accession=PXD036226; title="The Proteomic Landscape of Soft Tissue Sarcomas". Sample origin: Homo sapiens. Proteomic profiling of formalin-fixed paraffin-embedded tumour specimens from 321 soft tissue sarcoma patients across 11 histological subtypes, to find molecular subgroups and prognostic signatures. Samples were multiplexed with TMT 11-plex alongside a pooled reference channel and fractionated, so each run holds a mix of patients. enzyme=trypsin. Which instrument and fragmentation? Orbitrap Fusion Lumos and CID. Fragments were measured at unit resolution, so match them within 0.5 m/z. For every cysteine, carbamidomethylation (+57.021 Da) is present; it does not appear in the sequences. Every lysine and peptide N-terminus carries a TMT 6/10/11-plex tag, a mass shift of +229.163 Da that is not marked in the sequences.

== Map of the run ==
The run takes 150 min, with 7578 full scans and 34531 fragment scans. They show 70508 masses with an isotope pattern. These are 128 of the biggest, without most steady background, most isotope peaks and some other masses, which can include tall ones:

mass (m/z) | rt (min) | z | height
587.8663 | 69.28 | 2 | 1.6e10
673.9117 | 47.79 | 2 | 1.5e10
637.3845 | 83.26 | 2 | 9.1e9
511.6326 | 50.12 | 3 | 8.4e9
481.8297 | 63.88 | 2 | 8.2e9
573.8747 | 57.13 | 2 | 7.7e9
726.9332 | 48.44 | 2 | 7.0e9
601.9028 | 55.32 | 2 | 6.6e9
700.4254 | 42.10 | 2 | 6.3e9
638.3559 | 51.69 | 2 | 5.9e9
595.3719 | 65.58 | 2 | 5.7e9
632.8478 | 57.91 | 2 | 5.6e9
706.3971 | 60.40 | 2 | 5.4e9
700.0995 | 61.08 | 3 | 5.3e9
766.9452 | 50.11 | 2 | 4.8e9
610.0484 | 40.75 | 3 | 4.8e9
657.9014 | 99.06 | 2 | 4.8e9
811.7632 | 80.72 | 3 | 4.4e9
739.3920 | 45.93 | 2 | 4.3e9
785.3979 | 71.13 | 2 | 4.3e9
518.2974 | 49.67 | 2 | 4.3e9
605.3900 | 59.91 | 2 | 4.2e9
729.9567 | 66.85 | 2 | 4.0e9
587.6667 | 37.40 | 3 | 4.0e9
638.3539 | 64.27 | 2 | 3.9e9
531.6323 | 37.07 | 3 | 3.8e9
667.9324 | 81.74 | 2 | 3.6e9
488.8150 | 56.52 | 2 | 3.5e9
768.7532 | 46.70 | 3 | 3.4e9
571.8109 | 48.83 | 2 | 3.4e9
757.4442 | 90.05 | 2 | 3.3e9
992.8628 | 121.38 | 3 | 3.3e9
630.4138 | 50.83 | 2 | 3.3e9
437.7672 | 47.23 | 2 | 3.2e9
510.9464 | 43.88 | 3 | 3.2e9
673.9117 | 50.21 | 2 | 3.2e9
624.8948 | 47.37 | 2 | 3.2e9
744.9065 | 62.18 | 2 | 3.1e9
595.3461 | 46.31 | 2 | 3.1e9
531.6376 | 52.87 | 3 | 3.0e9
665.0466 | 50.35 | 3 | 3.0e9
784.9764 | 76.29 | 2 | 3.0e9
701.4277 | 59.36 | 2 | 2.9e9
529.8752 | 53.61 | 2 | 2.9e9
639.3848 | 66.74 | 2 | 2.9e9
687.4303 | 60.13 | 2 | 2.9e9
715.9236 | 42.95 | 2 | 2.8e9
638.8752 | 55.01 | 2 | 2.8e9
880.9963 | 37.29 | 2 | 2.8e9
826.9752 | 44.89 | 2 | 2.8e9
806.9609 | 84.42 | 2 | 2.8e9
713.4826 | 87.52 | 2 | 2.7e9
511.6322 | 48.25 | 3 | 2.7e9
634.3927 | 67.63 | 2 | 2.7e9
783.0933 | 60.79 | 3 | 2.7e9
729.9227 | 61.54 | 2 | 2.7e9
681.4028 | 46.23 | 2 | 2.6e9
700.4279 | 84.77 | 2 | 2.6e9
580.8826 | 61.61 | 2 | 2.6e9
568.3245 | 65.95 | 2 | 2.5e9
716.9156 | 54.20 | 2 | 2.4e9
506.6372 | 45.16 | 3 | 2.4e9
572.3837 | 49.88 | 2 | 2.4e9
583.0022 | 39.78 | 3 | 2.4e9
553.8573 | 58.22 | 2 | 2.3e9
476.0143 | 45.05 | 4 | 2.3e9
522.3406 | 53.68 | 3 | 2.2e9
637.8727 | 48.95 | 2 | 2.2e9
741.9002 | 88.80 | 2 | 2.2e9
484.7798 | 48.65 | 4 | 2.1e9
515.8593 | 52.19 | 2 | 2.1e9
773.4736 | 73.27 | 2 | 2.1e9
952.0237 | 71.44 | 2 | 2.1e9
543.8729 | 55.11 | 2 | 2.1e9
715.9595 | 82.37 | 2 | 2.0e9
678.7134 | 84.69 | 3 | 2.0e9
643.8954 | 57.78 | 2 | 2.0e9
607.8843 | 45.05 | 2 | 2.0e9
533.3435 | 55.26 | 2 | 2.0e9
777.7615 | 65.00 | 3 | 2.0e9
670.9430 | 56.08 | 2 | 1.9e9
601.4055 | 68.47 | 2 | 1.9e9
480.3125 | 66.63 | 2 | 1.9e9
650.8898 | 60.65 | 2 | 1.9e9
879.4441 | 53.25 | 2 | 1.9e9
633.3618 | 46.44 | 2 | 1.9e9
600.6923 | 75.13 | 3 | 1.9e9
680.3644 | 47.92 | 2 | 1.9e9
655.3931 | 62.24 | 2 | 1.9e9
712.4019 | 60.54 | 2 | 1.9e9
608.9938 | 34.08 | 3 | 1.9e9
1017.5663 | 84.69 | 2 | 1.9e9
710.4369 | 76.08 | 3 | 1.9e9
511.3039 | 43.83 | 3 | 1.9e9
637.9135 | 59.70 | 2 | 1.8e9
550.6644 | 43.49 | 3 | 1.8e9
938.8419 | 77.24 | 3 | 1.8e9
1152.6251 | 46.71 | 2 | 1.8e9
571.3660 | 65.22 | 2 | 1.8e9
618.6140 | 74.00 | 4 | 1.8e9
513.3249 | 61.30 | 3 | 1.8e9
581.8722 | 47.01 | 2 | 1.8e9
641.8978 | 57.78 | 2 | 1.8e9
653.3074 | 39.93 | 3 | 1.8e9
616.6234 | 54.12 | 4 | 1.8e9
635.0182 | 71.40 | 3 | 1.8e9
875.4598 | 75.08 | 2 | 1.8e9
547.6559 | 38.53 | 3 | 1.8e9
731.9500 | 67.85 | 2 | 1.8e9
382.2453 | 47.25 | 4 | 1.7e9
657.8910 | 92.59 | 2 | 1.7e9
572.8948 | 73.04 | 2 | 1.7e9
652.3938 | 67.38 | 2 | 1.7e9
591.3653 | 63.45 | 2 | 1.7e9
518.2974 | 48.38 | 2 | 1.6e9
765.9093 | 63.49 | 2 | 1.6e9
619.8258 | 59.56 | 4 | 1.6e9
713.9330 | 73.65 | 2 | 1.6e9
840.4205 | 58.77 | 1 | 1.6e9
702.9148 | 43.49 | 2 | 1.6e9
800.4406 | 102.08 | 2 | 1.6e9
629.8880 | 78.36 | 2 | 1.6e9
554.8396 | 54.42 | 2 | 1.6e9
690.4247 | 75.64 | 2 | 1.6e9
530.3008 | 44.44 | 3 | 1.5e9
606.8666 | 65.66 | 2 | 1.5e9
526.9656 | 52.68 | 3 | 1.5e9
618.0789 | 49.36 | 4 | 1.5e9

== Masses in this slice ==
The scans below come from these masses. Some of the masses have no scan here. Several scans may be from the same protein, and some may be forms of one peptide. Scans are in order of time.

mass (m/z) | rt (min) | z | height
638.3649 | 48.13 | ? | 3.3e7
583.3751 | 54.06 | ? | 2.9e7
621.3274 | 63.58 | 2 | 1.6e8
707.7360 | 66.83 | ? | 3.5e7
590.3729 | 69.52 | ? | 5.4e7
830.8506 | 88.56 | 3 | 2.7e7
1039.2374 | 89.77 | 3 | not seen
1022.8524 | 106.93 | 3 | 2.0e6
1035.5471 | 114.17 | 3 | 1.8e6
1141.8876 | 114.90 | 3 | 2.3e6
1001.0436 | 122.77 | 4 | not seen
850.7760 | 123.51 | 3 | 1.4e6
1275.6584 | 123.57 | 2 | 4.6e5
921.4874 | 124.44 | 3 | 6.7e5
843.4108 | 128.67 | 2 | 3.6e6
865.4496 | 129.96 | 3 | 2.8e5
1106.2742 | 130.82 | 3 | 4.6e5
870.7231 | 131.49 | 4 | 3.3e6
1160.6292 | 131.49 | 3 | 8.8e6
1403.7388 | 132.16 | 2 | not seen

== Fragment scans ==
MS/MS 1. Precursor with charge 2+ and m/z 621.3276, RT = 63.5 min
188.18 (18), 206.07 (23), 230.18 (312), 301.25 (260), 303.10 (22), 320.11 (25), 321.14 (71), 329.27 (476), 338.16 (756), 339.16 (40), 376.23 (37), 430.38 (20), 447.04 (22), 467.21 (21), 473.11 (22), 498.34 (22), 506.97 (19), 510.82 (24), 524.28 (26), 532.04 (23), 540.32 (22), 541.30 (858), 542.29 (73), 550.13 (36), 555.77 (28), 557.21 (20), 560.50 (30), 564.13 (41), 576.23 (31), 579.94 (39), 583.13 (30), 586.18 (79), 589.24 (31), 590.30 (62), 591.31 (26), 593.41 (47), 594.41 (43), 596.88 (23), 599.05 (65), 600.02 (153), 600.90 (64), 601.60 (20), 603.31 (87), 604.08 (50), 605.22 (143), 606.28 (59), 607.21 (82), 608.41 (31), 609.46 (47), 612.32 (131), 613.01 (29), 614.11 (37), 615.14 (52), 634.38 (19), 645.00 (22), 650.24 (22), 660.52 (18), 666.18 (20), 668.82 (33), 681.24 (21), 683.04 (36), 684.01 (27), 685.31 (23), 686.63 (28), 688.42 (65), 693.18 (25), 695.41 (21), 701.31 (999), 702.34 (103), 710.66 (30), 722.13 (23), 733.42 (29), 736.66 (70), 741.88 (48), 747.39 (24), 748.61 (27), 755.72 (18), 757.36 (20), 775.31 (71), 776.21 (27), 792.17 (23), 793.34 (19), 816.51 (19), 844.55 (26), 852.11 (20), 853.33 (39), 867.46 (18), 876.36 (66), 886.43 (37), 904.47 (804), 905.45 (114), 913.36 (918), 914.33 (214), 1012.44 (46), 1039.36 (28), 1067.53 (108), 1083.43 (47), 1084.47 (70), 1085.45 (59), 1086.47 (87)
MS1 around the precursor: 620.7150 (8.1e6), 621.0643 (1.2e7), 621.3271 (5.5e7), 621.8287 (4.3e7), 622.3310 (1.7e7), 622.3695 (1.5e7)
Candidates:
1. VPDFSEYR	secure
From: Cytochrome b-c1 complex subunit Rieske, mitochondrial (UQCRFS1, P47985) (or a close relative)
Fragment ions:
ion	m/z
a1	301.25
y2-NH3	321.14
b1	329.27
y2	338.16
y3	467.21
b3	541.30
b3+i	542.29
prec-H2O²⁺	612.32
b4	688.42
y5	701.31
y5+i	702.34
b5-H2O	757.36
b5	775.31
b5+i	776.21
b6-H2O	886.43
b6	904.47
b6+i	905.45
y7	913.36
y7+i	914.33
b7	1067.53

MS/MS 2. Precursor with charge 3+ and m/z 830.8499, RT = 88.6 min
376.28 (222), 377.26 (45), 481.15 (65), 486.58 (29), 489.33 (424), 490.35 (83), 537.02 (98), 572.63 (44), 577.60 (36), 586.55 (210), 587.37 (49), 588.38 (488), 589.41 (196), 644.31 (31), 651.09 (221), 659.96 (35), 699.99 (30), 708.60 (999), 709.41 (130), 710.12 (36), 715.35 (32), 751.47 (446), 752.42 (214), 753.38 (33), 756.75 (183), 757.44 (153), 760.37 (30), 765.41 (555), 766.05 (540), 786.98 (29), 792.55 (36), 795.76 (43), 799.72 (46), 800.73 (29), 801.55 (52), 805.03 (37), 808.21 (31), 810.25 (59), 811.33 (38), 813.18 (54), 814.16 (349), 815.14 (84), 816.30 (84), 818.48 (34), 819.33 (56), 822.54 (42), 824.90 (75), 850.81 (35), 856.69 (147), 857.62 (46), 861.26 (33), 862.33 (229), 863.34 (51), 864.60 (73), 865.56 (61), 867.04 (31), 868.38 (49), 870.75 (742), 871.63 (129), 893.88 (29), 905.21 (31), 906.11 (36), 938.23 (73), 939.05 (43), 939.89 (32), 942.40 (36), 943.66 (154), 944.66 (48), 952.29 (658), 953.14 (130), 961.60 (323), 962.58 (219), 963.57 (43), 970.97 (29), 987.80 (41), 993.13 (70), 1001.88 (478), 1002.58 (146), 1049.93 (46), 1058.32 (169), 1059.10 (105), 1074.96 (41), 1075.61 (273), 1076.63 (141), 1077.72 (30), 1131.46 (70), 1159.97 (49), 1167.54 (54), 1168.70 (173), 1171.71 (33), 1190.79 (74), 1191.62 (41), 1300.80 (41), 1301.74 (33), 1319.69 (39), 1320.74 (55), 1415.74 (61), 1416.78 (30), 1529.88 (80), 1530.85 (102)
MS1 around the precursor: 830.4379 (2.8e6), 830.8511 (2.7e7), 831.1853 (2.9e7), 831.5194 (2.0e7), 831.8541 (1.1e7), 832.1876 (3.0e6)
Candidates: not identified

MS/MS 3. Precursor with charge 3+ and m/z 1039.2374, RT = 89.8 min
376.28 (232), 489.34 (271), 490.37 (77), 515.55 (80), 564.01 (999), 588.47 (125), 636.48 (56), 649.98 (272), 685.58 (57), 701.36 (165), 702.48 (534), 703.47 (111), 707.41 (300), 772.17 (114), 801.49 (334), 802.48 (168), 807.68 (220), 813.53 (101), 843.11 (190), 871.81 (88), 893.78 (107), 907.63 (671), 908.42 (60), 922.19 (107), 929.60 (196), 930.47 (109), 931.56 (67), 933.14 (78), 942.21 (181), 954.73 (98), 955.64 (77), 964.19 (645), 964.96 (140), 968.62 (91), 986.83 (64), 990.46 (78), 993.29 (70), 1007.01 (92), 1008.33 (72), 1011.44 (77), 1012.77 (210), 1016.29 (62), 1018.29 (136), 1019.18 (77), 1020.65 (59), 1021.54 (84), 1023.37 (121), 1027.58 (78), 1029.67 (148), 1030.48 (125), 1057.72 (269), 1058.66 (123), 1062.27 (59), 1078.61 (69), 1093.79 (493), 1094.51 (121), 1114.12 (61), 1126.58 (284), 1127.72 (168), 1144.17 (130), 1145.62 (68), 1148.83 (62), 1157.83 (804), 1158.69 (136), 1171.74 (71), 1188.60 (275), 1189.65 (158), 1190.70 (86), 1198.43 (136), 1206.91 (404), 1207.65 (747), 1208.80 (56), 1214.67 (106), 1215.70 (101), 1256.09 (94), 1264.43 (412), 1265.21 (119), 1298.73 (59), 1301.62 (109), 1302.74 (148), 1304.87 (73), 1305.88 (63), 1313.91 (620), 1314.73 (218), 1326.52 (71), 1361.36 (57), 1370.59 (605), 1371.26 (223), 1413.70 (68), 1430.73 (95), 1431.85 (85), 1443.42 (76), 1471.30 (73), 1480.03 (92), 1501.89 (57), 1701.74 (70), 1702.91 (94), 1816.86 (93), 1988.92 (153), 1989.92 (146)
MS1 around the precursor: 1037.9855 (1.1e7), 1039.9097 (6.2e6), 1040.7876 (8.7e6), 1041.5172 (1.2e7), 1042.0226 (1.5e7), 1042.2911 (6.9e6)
Candidates:
1. KNPGVGN[Deamidated]GDDEAAELMQQVN[Deamidated]VLK	outside chance
2. KN[Deamidated]PGVGNGDDEAAELMQQVN[Deamidated]VLK	outside chance
3. KN[Deamidated]PGVGNGDDEAAELMQQVNVLK selected as M+1	outside chance
4. KNPGVGN[Deamidated]GDDEAAELMQ[Deamidated]QVNVLK	outside chance
From: Microtubule-associated protein RP/EB family member 1 (MAPRE1, Q15691)
Fragment ions (top candidate):
ion	m/z
y1	376.28
y2	489.34
y2+i	490.37
b7²⁺	564.01
y3	588.47
b9²⁺	649.98
b2	701.36
b10²⁺	707.41
b11²⁺	772.17
b12²⁺	807.68
b13²⁺ or y13-H2O²⁺	843.11
b14²⁺	907.63
b5	954.73
b15²⁺	964.19
b6	1011.44
b16-H2O²⁺	1020.65
b16²⁺	1029.67
b17²⁺	1093.79
b7	1126.58
b7+i	1127.72
b18²⁺	1157.83
y8-H2O	1171.74
b19²⁺	1206.91
b20²⁺	1264.43
b9	1298.73
y9	1302.74
b21²⁺	1313.91
b22²⁺	1370.59
b10	1413.70
y13	1702.91

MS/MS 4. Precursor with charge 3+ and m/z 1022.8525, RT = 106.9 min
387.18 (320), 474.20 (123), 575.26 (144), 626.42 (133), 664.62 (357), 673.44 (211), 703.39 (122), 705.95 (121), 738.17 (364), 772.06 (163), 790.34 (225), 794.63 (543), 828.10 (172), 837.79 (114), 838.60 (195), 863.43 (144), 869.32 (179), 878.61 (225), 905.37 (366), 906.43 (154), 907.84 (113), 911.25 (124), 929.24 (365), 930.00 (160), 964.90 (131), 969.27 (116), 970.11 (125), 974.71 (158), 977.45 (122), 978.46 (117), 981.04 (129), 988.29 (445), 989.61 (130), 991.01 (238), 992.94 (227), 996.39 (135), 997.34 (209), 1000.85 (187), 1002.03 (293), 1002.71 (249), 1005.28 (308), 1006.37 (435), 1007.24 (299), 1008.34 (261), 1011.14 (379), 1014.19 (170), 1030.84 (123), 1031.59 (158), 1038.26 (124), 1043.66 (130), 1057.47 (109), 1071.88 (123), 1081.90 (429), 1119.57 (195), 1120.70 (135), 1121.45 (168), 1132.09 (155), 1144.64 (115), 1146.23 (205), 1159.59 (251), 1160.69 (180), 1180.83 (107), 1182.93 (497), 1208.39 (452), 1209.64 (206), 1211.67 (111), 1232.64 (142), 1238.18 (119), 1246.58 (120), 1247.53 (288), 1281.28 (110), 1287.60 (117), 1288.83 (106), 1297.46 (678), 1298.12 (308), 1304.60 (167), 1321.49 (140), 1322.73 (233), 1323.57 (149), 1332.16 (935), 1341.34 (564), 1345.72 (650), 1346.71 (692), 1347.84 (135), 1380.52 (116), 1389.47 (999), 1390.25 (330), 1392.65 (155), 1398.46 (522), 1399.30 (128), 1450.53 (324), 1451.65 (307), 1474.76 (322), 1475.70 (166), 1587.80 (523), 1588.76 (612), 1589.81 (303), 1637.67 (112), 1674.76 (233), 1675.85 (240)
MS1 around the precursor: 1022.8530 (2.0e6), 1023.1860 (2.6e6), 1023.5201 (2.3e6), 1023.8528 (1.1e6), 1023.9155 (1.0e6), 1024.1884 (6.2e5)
Candidates:
1. TPVVQEFESVELSCIITDSQTSDPR	secure
From: Junctional adhesion molecule C (JAM3, Q9BX67)
Fragment ions:
ion	m/z
y3	387.18
y4	474.20
y5	575.26
b4	626.42
y6	703.39
y7	790.34
b12²⁺	794.63
y8	905.37
y8+i	906.43
y16²⁺	911.25
b15²⁺	974.71
y9	1006.37
y9+i	1007.24
b17²⁺	1081.90
y10	1119.57
y10+i	1120.70
b8	1159.59
b8+i	1160.69
b19²⁺	1182.93
y11	1232.64
b9 or b20²⁺	1246.58
b21²⁺	1297.46
b10	1345.72
y12	1392.65
b23²⁺	1398.46
b11	1474.76
b11+i	1475.70
b12	1587.80
b12+i	1588.76

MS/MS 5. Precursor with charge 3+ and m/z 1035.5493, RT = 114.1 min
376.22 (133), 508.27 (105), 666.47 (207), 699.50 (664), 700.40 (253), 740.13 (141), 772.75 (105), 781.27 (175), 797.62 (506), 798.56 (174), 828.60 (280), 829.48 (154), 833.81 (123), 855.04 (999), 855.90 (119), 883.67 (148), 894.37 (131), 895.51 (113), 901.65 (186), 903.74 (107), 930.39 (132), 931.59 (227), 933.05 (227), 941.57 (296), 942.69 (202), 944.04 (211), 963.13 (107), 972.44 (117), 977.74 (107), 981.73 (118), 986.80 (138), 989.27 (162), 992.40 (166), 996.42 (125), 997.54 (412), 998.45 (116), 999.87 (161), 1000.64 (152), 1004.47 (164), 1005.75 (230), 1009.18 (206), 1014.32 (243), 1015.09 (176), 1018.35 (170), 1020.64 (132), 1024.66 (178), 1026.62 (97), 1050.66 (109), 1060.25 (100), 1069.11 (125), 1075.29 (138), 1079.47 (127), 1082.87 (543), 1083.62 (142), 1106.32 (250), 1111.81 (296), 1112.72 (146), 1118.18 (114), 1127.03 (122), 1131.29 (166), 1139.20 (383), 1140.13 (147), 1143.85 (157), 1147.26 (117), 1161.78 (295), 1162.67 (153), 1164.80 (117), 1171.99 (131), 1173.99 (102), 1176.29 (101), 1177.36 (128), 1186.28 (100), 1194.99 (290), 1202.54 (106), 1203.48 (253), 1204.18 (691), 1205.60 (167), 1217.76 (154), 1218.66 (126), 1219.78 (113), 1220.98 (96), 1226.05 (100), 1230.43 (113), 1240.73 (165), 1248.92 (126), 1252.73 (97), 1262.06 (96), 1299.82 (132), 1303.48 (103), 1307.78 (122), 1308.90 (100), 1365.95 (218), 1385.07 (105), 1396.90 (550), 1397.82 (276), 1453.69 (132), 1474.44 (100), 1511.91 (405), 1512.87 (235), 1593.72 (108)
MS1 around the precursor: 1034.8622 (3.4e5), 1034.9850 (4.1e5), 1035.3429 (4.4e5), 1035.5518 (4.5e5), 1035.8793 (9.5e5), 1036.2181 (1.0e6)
Candidates:
1. YDAMALGNHEFDN[Deamidated]GVEGLIEPLLK	secure
From: 5'-nucleotidase (NT5E, P21589)
Fragment ions:
ion	m/z
y1	376.22
b2	508.27
b10²⁺	666.47
y4	699.50
y4+i	700.40
b12²⁺	797.62
y5	828.60
y5+i	829.48
b13²⁺	855.04
b14²⁺	883.67
b15²⁺	933.05
y6	941.57
y6+i	942.69
b16²⁺	997.54
y16²⁺	1020.64
b18²⁺	1082.87
y18²⁺	1106.32
y8	1111.81
y8+i	1112.72
b19²⁺	1139.20
b9	1202.54
y9	1240.73
y11	1396.90
y11+i	1397.82
y12	1511.91
y12+i	1512.87
b12	1593.72

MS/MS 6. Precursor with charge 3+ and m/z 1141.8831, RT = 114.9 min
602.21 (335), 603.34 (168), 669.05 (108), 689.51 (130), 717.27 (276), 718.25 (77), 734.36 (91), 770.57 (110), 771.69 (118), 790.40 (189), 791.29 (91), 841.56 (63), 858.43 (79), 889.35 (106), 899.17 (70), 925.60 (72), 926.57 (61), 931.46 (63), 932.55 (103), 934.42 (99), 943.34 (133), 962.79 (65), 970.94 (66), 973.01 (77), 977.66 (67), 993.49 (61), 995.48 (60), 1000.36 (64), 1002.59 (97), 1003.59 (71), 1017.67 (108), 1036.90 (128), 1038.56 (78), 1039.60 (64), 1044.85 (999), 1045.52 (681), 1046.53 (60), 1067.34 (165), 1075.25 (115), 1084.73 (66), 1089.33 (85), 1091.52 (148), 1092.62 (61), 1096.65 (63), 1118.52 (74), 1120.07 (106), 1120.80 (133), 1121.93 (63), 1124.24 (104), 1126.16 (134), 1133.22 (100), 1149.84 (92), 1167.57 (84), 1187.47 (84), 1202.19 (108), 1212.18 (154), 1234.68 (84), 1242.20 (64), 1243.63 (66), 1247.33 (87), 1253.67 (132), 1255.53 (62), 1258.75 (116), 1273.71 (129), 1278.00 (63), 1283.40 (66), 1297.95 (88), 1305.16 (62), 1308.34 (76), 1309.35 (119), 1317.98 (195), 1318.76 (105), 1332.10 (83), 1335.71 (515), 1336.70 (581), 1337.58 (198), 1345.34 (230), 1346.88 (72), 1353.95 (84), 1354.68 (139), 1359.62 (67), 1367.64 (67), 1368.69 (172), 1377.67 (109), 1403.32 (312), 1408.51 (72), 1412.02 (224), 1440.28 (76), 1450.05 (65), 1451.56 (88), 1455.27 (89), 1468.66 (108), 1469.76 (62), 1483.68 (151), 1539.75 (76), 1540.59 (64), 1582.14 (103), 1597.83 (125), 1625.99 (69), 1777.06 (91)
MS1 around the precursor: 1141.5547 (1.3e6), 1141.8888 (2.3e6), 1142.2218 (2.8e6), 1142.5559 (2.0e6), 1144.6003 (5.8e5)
Candidates:
1. STFFNVLTNSQASAEN[Deamidated]FPFCTIDPNESR	uncertain
2. STFFNVLTNSQASAENFPFCTIDPN[Deamidated]ESR	outside chance
3. STFFNVLTNSQ[Deamidated]ASAENFPFCTIDPNESR	outside chance
From: Obg-like ATPase 1 (OLA1, Q9NTK5), if the peptide is right
Fragment ions (top candidate):
ion	m/z
y5	602.21
y5+i	603.34
y6	717.27
y6+i	718.25
b6	925.60
y8	931.46
b7	1038.56
b7+i	1039.60
b17²⁺	1044.85
b18-H2O²⁺	1084.73
y9	1091.52
y9+i	1092.62
b20²⁺	1247.33
b9	1253.67
b21²⁺	1297.95
y11	1335.71
b22-H2O²⁺	1345.34
b11	1468.66
b11+i	1469.76
b12	1539.75
b12+i	1540.59
y13	1597.83

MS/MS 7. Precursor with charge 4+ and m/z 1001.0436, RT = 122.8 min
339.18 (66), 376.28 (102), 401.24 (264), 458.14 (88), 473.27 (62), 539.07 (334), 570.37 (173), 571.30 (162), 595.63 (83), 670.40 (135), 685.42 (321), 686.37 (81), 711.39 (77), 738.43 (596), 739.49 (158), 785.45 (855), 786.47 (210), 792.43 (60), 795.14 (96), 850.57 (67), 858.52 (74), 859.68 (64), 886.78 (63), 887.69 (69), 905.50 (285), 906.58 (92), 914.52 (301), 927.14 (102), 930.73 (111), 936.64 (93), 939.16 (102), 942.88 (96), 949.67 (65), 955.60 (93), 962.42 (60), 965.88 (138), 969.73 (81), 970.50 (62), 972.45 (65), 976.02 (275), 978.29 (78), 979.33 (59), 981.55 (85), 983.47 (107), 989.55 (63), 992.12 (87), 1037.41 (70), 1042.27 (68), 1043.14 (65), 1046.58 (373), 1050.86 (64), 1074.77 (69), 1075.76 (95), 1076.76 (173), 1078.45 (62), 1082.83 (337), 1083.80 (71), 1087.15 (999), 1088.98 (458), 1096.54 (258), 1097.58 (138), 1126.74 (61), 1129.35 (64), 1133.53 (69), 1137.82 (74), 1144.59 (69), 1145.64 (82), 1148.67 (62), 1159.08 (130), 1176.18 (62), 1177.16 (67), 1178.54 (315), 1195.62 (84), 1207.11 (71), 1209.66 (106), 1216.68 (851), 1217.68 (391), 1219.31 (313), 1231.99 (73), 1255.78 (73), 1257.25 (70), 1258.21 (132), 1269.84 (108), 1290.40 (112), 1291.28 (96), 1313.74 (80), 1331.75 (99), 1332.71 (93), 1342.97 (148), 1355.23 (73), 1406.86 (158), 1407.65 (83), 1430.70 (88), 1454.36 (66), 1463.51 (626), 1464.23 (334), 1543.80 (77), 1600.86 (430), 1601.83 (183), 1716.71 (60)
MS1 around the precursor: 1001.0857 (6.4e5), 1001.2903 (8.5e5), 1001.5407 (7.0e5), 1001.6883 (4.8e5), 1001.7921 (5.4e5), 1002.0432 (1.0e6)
Candidates:
1. AGEVVPPAMYQFSQYVCQQTGLQIPQLPAPPK	probable
From: MICOS complex subunit MIC13 (MICOS13, Q5XKP0)
Fragment ions:
ion	m/z
y1	376.28
y2	473.27
y8²⁺	539.07
y3	570.37
y9²⁺	595.63
b5	685.42
b5+i	686.37
y5	738.43
y5+i	739.49
y13²⁺	795.14
y8	1076.76
b19²⁺	1207.11
b22²⁺	1342.97
b23²⁺	1406.86
y11	1430.70
b24-H2O²⁺	1454.36
b24²⁺	1463.51

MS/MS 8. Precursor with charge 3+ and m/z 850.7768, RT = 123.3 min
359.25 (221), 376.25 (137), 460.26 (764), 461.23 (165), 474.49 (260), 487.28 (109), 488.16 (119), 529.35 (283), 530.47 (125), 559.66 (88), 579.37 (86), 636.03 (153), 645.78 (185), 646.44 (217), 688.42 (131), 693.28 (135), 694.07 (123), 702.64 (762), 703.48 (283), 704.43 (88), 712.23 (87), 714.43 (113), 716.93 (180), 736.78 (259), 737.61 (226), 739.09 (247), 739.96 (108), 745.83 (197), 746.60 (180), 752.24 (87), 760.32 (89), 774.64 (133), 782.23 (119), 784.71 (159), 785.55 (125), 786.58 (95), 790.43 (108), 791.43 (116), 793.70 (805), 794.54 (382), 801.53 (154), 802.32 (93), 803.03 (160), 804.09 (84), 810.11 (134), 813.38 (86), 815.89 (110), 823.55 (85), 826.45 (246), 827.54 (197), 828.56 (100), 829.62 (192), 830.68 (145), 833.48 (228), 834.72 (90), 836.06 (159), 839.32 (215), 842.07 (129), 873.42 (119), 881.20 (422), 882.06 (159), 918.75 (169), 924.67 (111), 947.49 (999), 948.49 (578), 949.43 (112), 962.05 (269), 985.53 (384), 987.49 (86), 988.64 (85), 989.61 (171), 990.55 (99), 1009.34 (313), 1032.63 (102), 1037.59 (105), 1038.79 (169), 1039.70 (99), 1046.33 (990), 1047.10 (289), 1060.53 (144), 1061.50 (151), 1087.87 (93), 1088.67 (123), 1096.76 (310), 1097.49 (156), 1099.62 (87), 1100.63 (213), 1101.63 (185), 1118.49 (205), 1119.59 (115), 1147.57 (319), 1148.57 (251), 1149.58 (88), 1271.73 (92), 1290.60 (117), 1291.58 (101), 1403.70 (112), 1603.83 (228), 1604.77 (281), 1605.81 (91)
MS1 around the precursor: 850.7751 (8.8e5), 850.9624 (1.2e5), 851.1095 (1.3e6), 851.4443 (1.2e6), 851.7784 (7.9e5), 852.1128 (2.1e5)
Candidates:
1. WLPAEYEDGLSLPFGWTPSR	secure
From: Eosinophil peroxidase (EPX, P11678)
Fragment ions:
ion	m/z
y3	359.25
y4	460.26
y4+i	461.23
b2	529.35
b2+i	530.47
y5	646.44
b10²⁺	702.64
y13²⁺	716.93
b11²⁺	745.83
b12-H2O²⁺	793.70
b5	826.45
b13-H2O²⁺	842.07
b14²⁺	924.67
y8	947.49
y8+i	948.49
b6	989.61
b6+i	990.55
b16²⁺	1046.33
y9	1060.53
b17²⁺	1096.76
b7	1118.49
b7+i	1119.59
y10	1147.57
y10+i	1148.57
b9	1290.60
b9+i	1291.58
b10	1403.70
b12	1603.83
b12+i	1604.77

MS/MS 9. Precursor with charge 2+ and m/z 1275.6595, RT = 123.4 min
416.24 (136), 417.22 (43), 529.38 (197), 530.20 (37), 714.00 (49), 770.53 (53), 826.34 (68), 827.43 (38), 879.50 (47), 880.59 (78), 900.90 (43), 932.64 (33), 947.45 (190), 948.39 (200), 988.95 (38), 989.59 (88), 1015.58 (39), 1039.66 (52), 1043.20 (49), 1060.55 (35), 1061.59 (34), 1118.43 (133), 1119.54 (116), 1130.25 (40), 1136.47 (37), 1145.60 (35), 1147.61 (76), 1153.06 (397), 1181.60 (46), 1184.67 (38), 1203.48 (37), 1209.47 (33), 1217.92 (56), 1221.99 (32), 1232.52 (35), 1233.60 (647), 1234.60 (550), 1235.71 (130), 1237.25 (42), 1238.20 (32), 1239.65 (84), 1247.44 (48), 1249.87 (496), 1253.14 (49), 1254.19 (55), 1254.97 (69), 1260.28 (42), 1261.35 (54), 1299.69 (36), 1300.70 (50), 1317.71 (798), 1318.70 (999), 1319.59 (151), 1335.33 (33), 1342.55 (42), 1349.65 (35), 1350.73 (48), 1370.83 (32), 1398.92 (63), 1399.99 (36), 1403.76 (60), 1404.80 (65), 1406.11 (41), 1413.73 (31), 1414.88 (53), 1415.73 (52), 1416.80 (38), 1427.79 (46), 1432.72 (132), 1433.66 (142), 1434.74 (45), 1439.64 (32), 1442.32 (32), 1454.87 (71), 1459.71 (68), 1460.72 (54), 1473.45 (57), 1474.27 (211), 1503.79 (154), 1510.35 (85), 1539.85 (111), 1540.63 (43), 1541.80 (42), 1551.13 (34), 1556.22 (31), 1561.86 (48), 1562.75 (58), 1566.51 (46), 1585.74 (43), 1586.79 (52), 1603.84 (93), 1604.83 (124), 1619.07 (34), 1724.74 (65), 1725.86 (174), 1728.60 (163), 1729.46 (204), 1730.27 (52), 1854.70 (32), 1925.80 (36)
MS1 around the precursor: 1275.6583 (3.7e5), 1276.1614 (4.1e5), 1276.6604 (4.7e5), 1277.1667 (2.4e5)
Same neutral mass as scan 8, at another charge and at about the same time. The peaks in common include scan 8's b5, b6, b7, b10, b12, y8, y9 and y10.
Candidates:
1. WLPAEYEDGLSLPFGWTPSR	secure
From: Eosinophil peroxidase (EPX, P11678)
Fragment ions:
ion	m/z
b1	416.24
b1+i	417.22
b2	529.38
b2+i	530.20
b5	826.34
b5+i	827.43
y8	947.45
b6	989.59
y9	1060.55
b7	1118.43
b7+i	1119.54
y10	1147.61
b8	1233.60
b8+i	1234.60
y12-H2O	1299.69
y12-NH3	1300.70
y12	1317.71
b10	1403.76
b10+i	1404.80
y13	1432.72
y13+i	1433.66
y14	1561.86
y14+i	1562.75
b12-H2O	1585.74
b12	1603.84
y15	1724.74

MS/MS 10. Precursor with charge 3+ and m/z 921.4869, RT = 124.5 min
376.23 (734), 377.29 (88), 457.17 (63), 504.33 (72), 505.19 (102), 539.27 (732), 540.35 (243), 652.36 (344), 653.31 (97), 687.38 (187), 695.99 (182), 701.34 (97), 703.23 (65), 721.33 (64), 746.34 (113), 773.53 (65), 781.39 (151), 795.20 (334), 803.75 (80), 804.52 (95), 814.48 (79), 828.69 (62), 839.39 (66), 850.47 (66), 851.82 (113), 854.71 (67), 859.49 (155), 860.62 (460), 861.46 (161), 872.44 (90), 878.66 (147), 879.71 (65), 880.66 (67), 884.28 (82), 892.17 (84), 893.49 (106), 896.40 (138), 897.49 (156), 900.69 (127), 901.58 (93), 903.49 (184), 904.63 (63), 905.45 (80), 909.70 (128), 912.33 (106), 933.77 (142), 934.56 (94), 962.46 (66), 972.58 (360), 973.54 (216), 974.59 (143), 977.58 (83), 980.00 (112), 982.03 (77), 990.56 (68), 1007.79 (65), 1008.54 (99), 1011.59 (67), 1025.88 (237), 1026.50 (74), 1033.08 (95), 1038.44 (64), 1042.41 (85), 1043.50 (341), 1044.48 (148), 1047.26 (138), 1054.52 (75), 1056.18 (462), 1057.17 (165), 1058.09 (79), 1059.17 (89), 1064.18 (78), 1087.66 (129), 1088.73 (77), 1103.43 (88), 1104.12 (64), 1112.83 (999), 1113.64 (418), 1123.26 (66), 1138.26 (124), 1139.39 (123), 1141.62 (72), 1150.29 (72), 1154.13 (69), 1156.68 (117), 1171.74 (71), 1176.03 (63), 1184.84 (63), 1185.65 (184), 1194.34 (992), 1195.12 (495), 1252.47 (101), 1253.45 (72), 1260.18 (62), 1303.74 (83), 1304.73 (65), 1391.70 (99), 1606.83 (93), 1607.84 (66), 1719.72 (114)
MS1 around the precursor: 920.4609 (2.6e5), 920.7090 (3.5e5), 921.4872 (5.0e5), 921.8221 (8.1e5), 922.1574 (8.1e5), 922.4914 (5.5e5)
Candidates:
1. TVANMLIDDTSSEIFDELYK	secure
From: Tumor necrosis factor alpha-induced protein 8-like protein 3 (TNFAIP8L3, Q5GJ75)
Fragment ions:
ion	m/z
y1	376.23
y1+i	377.29
y2	539.27
y2+i	540.35
y3	652.36
y3+i	653.31
b11²⁺	695.99
y10-H2O²⁺	721.33
b5	746.34
y4	781.39
b13²⁺	803.75
b6	859.49
b14²⁺	860.62
y5	896.40
b15²⁺	933.77
b7	972.58
b7+i	973.54
y6-NH3	1026.50
y6	1043.50
y6+i	1044.48
b17²⁺	1056.18
b8	1087.66
b8+i	1088.73
b18²⁺	1112.83
y7	1156.68
b19²⁺	1194.34
b10	1303.74
b10+i	1304.73
b13	1606.83
b13+i	1607.84
b14	1719.72

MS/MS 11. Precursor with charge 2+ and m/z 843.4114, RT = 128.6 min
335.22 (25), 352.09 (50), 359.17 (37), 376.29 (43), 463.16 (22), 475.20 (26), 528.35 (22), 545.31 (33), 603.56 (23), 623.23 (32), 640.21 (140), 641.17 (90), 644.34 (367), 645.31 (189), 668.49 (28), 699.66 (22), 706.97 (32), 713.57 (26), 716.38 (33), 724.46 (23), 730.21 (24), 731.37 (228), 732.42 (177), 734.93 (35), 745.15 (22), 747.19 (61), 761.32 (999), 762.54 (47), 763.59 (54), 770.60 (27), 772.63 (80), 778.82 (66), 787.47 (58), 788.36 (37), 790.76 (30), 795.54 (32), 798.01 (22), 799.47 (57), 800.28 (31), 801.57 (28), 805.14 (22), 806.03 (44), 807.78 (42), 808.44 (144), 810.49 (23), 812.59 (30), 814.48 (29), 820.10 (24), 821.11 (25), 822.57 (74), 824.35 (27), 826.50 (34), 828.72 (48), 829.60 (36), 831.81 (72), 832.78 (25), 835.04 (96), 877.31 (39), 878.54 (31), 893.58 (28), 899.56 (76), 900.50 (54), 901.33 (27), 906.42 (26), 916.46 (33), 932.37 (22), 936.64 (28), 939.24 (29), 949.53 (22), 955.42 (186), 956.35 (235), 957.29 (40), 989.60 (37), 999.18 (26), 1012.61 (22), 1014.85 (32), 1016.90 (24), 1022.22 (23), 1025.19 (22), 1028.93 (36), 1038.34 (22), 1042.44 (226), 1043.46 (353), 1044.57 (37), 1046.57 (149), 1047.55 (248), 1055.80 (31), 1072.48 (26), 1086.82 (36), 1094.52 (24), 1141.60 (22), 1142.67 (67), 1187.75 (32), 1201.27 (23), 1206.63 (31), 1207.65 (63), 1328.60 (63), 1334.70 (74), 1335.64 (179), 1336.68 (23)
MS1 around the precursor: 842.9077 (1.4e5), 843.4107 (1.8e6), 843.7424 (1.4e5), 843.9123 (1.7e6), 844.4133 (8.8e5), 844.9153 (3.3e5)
Candidates:
1. EWVSPAFCQWF	secure
From: Mast cell carboxypeptidase A (CPA3, P15088)
Fragment ions:
ion	m/z
y2	352.09
b1	359.17
y3-NH3	463.16
b2	545.31
y4-NH3	623.23
y4	640.21
b3	644.34
b3+i	645.31
b4	731.37
b5-H2O	810.49
b6	899.56
b6+i	900.50
y7	955.42
y8	1042.44
b7	1046.57
y9	1141.60
b8	1206.63
b9	1334.70

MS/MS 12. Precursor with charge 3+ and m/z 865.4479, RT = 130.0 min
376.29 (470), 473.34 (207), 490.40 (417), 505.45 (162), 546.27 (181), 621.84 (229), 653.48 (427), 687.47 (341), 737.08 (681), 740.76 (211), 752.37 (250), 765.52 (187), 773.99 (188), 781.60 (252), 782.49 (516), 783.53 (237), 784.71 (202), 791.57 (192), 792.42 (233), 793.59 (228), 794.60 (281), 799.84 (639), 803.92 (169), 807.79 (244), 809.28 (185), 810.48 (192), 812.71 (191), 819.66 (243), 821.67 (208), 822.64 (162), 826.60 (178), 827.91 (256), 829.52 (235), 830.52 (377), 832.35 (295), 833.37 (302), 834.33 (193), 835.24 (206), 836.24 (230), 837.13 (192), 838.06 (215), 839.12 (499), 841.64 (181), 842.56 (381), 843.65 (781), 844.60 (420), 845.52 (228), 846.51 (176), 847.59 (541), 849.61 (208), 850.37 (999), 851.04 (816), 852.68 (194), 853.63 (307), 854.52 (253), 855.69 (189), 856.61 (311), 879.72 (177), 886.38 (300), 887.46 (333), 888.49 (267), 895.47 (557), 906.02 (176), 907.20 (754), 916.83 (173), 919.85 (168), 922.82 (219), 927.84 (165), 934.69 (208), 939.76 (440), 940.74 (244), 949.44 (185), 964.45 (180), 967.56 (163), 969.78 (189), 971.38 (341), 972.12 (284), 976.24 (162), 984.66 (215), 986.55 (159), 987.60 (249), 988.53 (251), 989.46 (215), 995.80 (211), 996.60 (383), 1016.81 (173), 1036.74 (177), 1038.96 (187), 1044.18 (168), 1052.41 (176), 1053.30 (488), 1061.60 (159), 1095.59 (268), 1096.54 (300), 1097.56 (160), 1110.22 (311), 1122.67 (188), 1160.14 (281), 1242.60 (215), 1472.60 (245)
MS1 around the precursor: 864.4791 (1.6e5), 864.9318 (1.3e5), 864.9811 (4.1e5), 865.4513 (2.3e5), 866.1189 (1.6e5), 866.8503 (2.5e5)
Candidates:
1. YLDEAYEEMVNIIEYNK	probable
From: Myotubularin-related protein 9 (MTMR9, Q96QG7)
Fragment ions:
ion	m/z
y1	376.29
y2-NH3	473.34
y2	490.40
b8²⁺	621.84
y3	653.48
b9²⁺	687.47
b10²⁺	737.08
y4	782.49
y4+i	783.53
b12-H2O²⁺	841.64
b12²⁺	850.37
y12²⁺	887.46
y5	895.47
b13²⁺	907.20
b14²⁺	971.38
y14²⁺	987.60
b15-H2O²⁺	1044.18
b15²⁺	1053.30
b7-H2O	1095.59
b16²⁺	1110.22
y7	1122.67
b8	1242.60

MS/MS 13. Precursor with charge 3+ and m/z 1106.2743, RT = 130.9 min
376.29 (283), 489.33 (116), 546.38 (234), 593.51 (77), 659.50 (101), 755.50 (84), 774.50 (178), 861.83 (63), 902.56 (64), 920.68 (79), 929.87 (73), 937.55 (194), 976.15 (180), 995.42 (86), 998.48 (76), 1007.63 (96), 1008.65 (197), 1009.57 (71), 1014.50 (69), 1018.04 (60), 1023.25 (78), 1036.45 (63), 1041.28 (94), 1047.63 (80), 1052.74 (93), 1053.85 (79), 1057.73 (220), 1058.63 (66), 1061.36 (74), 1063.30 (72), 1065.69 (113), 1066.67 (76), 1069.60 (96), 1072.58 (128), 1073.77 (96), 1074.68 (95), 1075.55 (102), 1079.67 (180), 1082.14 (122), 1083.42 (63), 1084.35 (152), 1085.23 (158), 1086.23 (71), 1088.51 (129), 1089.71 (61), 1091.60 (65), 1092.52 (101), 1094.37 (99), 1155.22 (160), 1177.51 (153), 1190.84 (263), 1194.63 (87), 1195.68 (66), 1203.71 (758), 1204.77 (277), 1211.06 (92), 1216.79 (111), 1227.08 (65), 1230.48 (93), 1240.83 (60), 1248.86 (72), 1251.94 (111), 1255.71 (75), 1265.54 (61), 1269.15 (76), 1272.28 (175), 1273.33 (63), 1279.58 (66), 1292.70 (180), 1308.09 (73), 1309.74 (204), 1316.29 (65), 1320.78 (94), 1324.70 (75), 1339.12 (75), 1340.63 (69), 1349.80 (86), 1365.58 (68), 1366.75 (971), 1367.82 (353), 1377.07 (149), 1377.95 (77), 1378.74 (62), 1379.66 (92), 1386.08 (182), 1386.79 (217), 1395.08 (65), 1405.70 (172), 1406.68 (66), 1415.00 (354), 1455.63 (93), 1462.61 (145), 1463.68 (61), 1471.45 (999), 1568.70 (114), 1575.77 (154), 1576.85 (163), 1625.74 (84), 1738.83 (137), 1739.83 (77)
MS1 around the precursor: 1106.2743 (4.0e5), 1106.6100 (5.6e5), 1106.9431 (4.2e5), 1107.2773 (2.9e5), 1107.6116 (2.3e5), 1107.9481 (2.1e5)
Candidates:
1. IYGPIESTIYPISGSSLDWAYDLGIK	secure
From: Mast cell carboxypeptidase A (CPA3, P15088)
Fragment ions:
ion	m/z
y1	376.29
y2	489.33
y3	546.38
y4	659.50
b5-H2O or y11²⁺	755.50
y5	774.50
b6	902.56
y6	937.55
y16²⁺	976.15
y7	1008.65
y7+i	1009.57
y17²⁺	1057.73
b8-H2O	1072.58
b8-H2O+i	1073.77
b19²⁺	1155.22
b20²⁺	1190.84
y8	1194.63
y8+i	1195.68
b9	1203.71
b9+i	1204.77
b21²⁺	1272.28
y9-NH3	1292.70
y9	1309.74
b10	1366.75
b10+i	1367.82
b23²⁺	1386.08
b24²⁺	1415.00
b25²⁺	1471.45
b12	1576.85

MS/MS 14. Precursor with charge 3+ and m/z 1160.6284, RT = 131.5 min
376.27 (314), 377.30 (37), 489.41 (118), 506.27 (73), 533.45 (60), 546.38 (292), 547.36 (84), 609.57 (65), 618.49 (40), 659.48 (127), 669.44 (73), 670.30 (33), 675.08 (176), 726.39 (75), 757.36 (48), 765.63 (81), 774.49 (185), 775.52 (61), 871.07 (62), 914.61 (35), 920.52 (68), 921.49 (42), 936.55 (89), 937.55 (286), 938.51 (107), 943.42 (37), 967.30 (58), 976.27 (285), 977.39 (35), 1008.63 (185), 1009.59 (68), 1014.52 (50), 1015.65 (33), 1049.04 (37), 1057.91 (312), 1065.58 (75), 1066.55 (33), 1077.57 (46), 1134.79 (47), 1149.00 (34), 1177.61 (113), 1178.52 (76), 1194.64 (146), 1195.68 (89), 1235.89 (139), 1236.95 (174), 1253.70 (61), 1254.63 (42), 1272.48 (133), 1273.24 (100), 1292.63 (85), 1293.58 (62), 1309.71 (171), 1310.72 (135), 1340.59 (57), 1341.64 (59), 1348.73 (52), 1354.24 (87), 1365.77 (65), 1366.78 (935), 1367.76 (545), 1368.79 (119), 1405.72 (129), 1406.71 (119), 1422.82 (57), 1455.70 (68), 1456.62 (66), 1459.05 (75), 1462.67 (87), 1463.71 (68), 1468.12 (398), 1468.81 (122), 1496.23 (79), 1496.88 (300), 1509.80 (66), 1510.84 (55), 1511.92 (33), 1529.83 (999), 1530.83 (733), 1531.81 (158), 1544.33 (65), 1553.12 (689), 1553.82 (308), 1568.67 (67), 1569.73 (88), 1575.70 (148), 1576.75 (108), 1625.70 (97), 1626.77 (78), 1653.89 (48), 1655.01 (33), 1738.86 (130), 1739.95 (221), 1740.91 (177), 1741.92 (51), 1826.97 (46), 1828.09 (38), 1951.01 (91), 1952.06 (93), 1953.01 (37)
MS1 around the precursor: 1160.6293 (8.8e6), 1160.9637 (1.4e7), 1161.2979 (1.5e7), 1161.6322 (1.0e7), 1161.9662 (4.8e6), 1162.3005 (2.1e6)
Against scan 13, the neutral mass is about 163.06 Da heavier. The peaks in common include scan 13's y4, y5, y6, y7, y8, y9, y16²⁺ and y17²⁺. Moved by the same mass, divided by the ion's charge: that scan's b6 to 1065.58 (b7 here), b9 to 1366.78 (b10 here), b10 to 1529.83 (b11 here), b12 to 1739.95 (b13 here), b19²⁺ to 1236.95 (b20²⁺ here).
Candidates:
1. YIYGPIESTIYPISGSSLDWAYDLGIK	secure
From: Mast cell carboxypeptidase A (CPA3, P15088)
Fragment ions:
ion	m/z
y1	376.27
y1+i	377.30
y2	489.41
b2	506.27
y3	546.38
y3+i	547.36
y4	659.48
b3	669.44
b3+i	670.30
b4	726.39
b11²⁺	765.63
y5	774.49
y5+i	775.52
y6-NH3	920.52
y6-NH3+i	921.49
b6	936.55
y6	937.55
y6+i	938.51
y16²⁺	976.27
y7	1008.63
y7+i	1009.59
y17²⁺	1057.91
b7	1065.58
b7+i	1066.55
y8-NH3	1177.61
y8-NH3+i	1178.52
y8	1194.64
y8+i	1195.68
b20²⁺	1236.95
b9	1253.70
b9+i	1254.63
b21²⁺ or y21²⁺	1272.48
y9-NH3	1292.63
y9-NH3+i	1293.58
y9	1309.71
y9+i	1310.72
b10-H2O	1348.73
b10	1366.78
b10+i	1367.76
y10-NH3	1405.72
y10-NH3+i	1406.71
y10	1422.82
b24²⁺	1468.12
b25²⁺	1496.23
y11	1509.80
y11+i	1510.84
b11	1529.83
b11+i	1530.83
b26²⁺	1553.12
y13	1653.89
y13+i	1655.01
b13	1739.95
b14	1826.97
b14+i	1828.09
y16	1951.01
y16+i	1952.06

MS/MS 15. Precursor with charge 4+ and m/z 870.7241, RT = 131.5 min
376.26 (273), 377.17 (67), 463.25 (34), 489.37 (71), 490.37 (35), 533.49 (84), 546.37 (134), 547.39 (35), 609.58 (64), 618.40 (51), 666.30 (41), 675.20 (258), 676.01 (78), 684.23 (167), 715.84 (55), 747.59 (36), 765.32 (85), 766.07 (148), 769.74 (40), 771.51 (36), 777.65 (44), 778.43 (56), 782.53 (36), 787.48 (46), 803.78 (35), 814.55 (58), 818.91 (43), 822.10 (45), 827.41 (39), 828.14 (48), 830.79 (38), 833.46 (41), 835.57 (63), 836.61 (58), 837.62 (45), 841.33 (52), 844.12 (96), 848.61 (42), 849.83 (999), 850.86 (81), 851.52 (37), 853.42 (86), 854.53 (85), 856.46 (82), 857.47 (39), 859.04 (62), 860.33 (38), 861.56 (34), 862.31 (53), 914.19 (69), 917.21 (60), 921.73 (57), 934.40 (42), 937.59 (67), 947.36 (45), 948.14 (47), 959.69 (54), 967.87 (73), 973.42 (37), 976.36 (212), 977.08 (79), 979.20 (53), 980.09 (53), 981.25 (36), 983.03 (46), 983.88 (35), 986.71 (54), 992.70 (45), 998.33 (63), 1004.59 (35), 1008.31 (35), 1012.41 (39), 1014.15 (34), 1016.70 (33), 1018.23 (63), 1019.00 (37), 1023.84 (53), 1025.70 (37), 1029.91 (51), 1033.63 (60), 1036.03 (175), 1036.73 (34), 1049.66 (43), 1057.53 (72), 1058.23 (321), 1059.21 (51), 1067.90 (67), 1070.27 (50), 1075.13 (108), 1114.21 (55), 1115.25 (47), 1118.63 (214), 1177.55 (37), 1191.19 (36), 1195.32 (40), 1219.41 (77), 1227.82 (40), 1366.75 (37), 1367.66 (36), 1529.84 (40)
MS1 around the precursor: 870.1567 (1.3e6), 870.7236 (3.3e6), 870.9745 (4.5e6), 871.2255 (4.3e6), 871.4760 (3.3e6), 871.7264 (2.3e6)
The same neutral mass as scan 14, in a different charge state and at about the same time. Shared peaks include scan 14's b10, b11, b11²⁺, y1, y2, y3, y6 and y16²⁺.
Candidates:
1. YIYGPIESTIYPISGSSLDWAYDLGIK	probable
From: Mast cell carboxypeptidase A (CPA3, P15088)
Fragment ions:
ion	m/z
y1	376.26
y1+i	377.17
y2	489.37
b7²⁺	533.49
y3	546.37
y3+i	547.39
b11²⁺	765.32
y6	937.59
y16²⁺	976.36
y18²⁺	1114.21
b10	1366.75
b10+i	1367.66
b11	1529.84

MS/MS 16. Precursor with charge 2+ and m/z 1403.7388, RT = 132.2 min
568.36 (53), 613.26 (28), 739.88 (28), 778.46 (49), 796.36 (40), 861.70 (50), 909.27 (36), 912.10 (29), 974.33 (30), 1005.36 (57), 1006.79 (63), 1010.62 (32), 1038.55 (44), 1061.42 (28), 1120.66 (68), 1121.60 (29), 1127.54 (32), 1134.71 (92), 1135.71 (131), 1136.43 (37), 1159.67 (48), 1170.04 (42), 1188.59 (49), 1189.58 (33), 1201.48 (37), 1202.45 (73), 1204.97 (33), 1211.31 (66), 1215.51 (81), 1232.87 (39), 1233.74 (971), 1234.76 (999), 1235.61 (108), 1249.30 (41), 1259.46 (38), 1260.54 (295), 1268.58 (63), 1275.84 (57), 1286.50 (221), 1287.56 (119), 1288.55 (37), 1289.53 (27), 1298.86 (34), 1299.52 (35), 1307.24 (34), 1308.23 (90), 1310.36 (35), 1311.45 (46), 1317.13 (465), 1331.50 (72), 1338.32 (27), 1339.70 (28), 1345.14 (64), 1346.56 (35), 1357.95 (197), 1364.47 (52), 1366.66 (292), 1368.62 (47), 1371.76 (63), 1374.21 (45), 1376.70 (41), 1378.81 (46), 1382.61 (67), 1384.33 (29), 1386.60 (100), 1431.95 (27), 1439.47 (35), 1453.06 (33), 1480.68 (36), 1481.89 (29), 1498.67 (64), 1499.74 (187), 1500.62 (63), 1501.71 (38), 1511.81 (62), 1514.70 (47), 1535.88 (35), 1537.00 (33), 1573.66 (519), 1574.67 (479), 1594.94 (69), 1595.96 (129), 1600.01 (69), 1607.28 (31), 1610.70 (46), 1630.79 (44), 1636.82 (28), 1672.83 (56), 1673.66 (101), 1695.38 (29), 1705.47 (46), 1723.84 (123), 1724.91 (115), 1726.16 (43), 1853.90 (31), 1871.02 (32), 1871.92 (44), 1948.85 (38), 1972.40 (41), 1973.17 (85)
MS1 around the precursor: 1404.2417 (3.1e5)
Candidates:
1. LGPAPLNLEVPTYEFTSDDMVIVG	probable
From: Cytochrome b-c1 complex subunit Rieske, mitochondrial (UQCRFS1, P47985)
Fragment ions:
ion	m/z
b4	568.36
b6	778.46
b9	1134.71
b10	1233.74
b12	1431.95
y14	1573.66
y14+i	1574.67
b13	1594.94
y15	1672.83
b14	1723.84
b14+i	1724.91
b15-NH3	1853.90
b15	1871.02
b15+i	1871.92

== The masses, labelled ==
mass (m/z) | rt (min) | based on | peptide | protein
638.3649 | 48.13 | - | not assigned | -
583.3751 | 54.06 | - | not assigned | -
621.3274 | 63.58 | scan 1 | VPDFSEYR | UQCRFS1 (or a close relative)
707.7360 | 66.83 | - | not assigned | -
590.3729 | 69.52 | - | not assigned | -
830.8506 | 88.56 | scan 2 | not assigned | -
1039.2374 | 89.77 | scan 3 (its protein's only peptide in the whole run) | KNPGVGN[Deamidated]GDDEAAELMQQVN[Deamidated]VLK (modification uncertain) | MAPRE1 (rests on one peptide)
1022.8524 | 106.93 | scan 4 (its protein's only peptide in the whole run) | TPVVQEFESVELSCIITDSQTSDPR | JAM3 (rests on one peptide)
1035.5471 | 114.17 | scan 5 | YDAMALGNHEFDN[Deamidated]GVEGLIEPLLK | NT5E
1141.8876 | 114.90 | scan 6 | STFFNVLTNSQASAEN[Deamidated]FPFCTIDPNESR (only a guess) | OLA1, if the peptide is right
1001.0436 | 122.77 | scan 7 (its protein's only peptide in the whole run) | AGEVVPPAMYQFSQYVCQQTGLQIPQLPAPPK | MICOS13 (rests on one peptide)
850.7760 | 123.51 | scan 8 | WLPAEYEDGLSLPFGWTPSR | EPX
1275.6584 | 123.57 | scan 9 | WLPAEYEDGLSLPFGWTPSR | EPX
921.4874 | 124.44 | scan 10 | TVANMLIDDTSSEIFDELYK | TNFAIP8L3
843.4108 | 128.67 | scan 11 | EWVSPAFCQWF | CPA3
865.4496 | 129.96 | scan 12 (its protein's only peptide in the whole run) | YLDEAYEEMVNIIEYNK | MTMR9 (rests on one peptide)
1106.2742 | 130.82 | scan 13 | IYGPIESTIYPISGSSLDWAYDLGIK | CPA3
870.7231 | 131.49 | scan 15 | YIYGPIESTIYPISGSSLDWAYDLGIK | CPA3
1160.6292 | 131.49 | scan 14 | YIYGPIESTIYPISGSSLDWAYDLGIK | CPA3
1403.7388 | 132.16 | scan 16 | LGPAPLNLEVPTYEFTSDDMVIVG | UQCRFS1

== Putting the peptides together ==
- Scans 1 and 16: 2 peptides of Cytochrome b-c1 complex subunit Rieske, mitochondrial (UQCRFS1, P47985). These scans cover residues 85-92 and 251-274 of its 274 residues. 1 of the peptides could also come from a close relative.
- Scans 11, 13, 14 and 15: 3 peptides of Mast cell carboxypeptidase A (CPA3, P15088). These scans cover residues 179-189 and 346-372 of its 417 residues.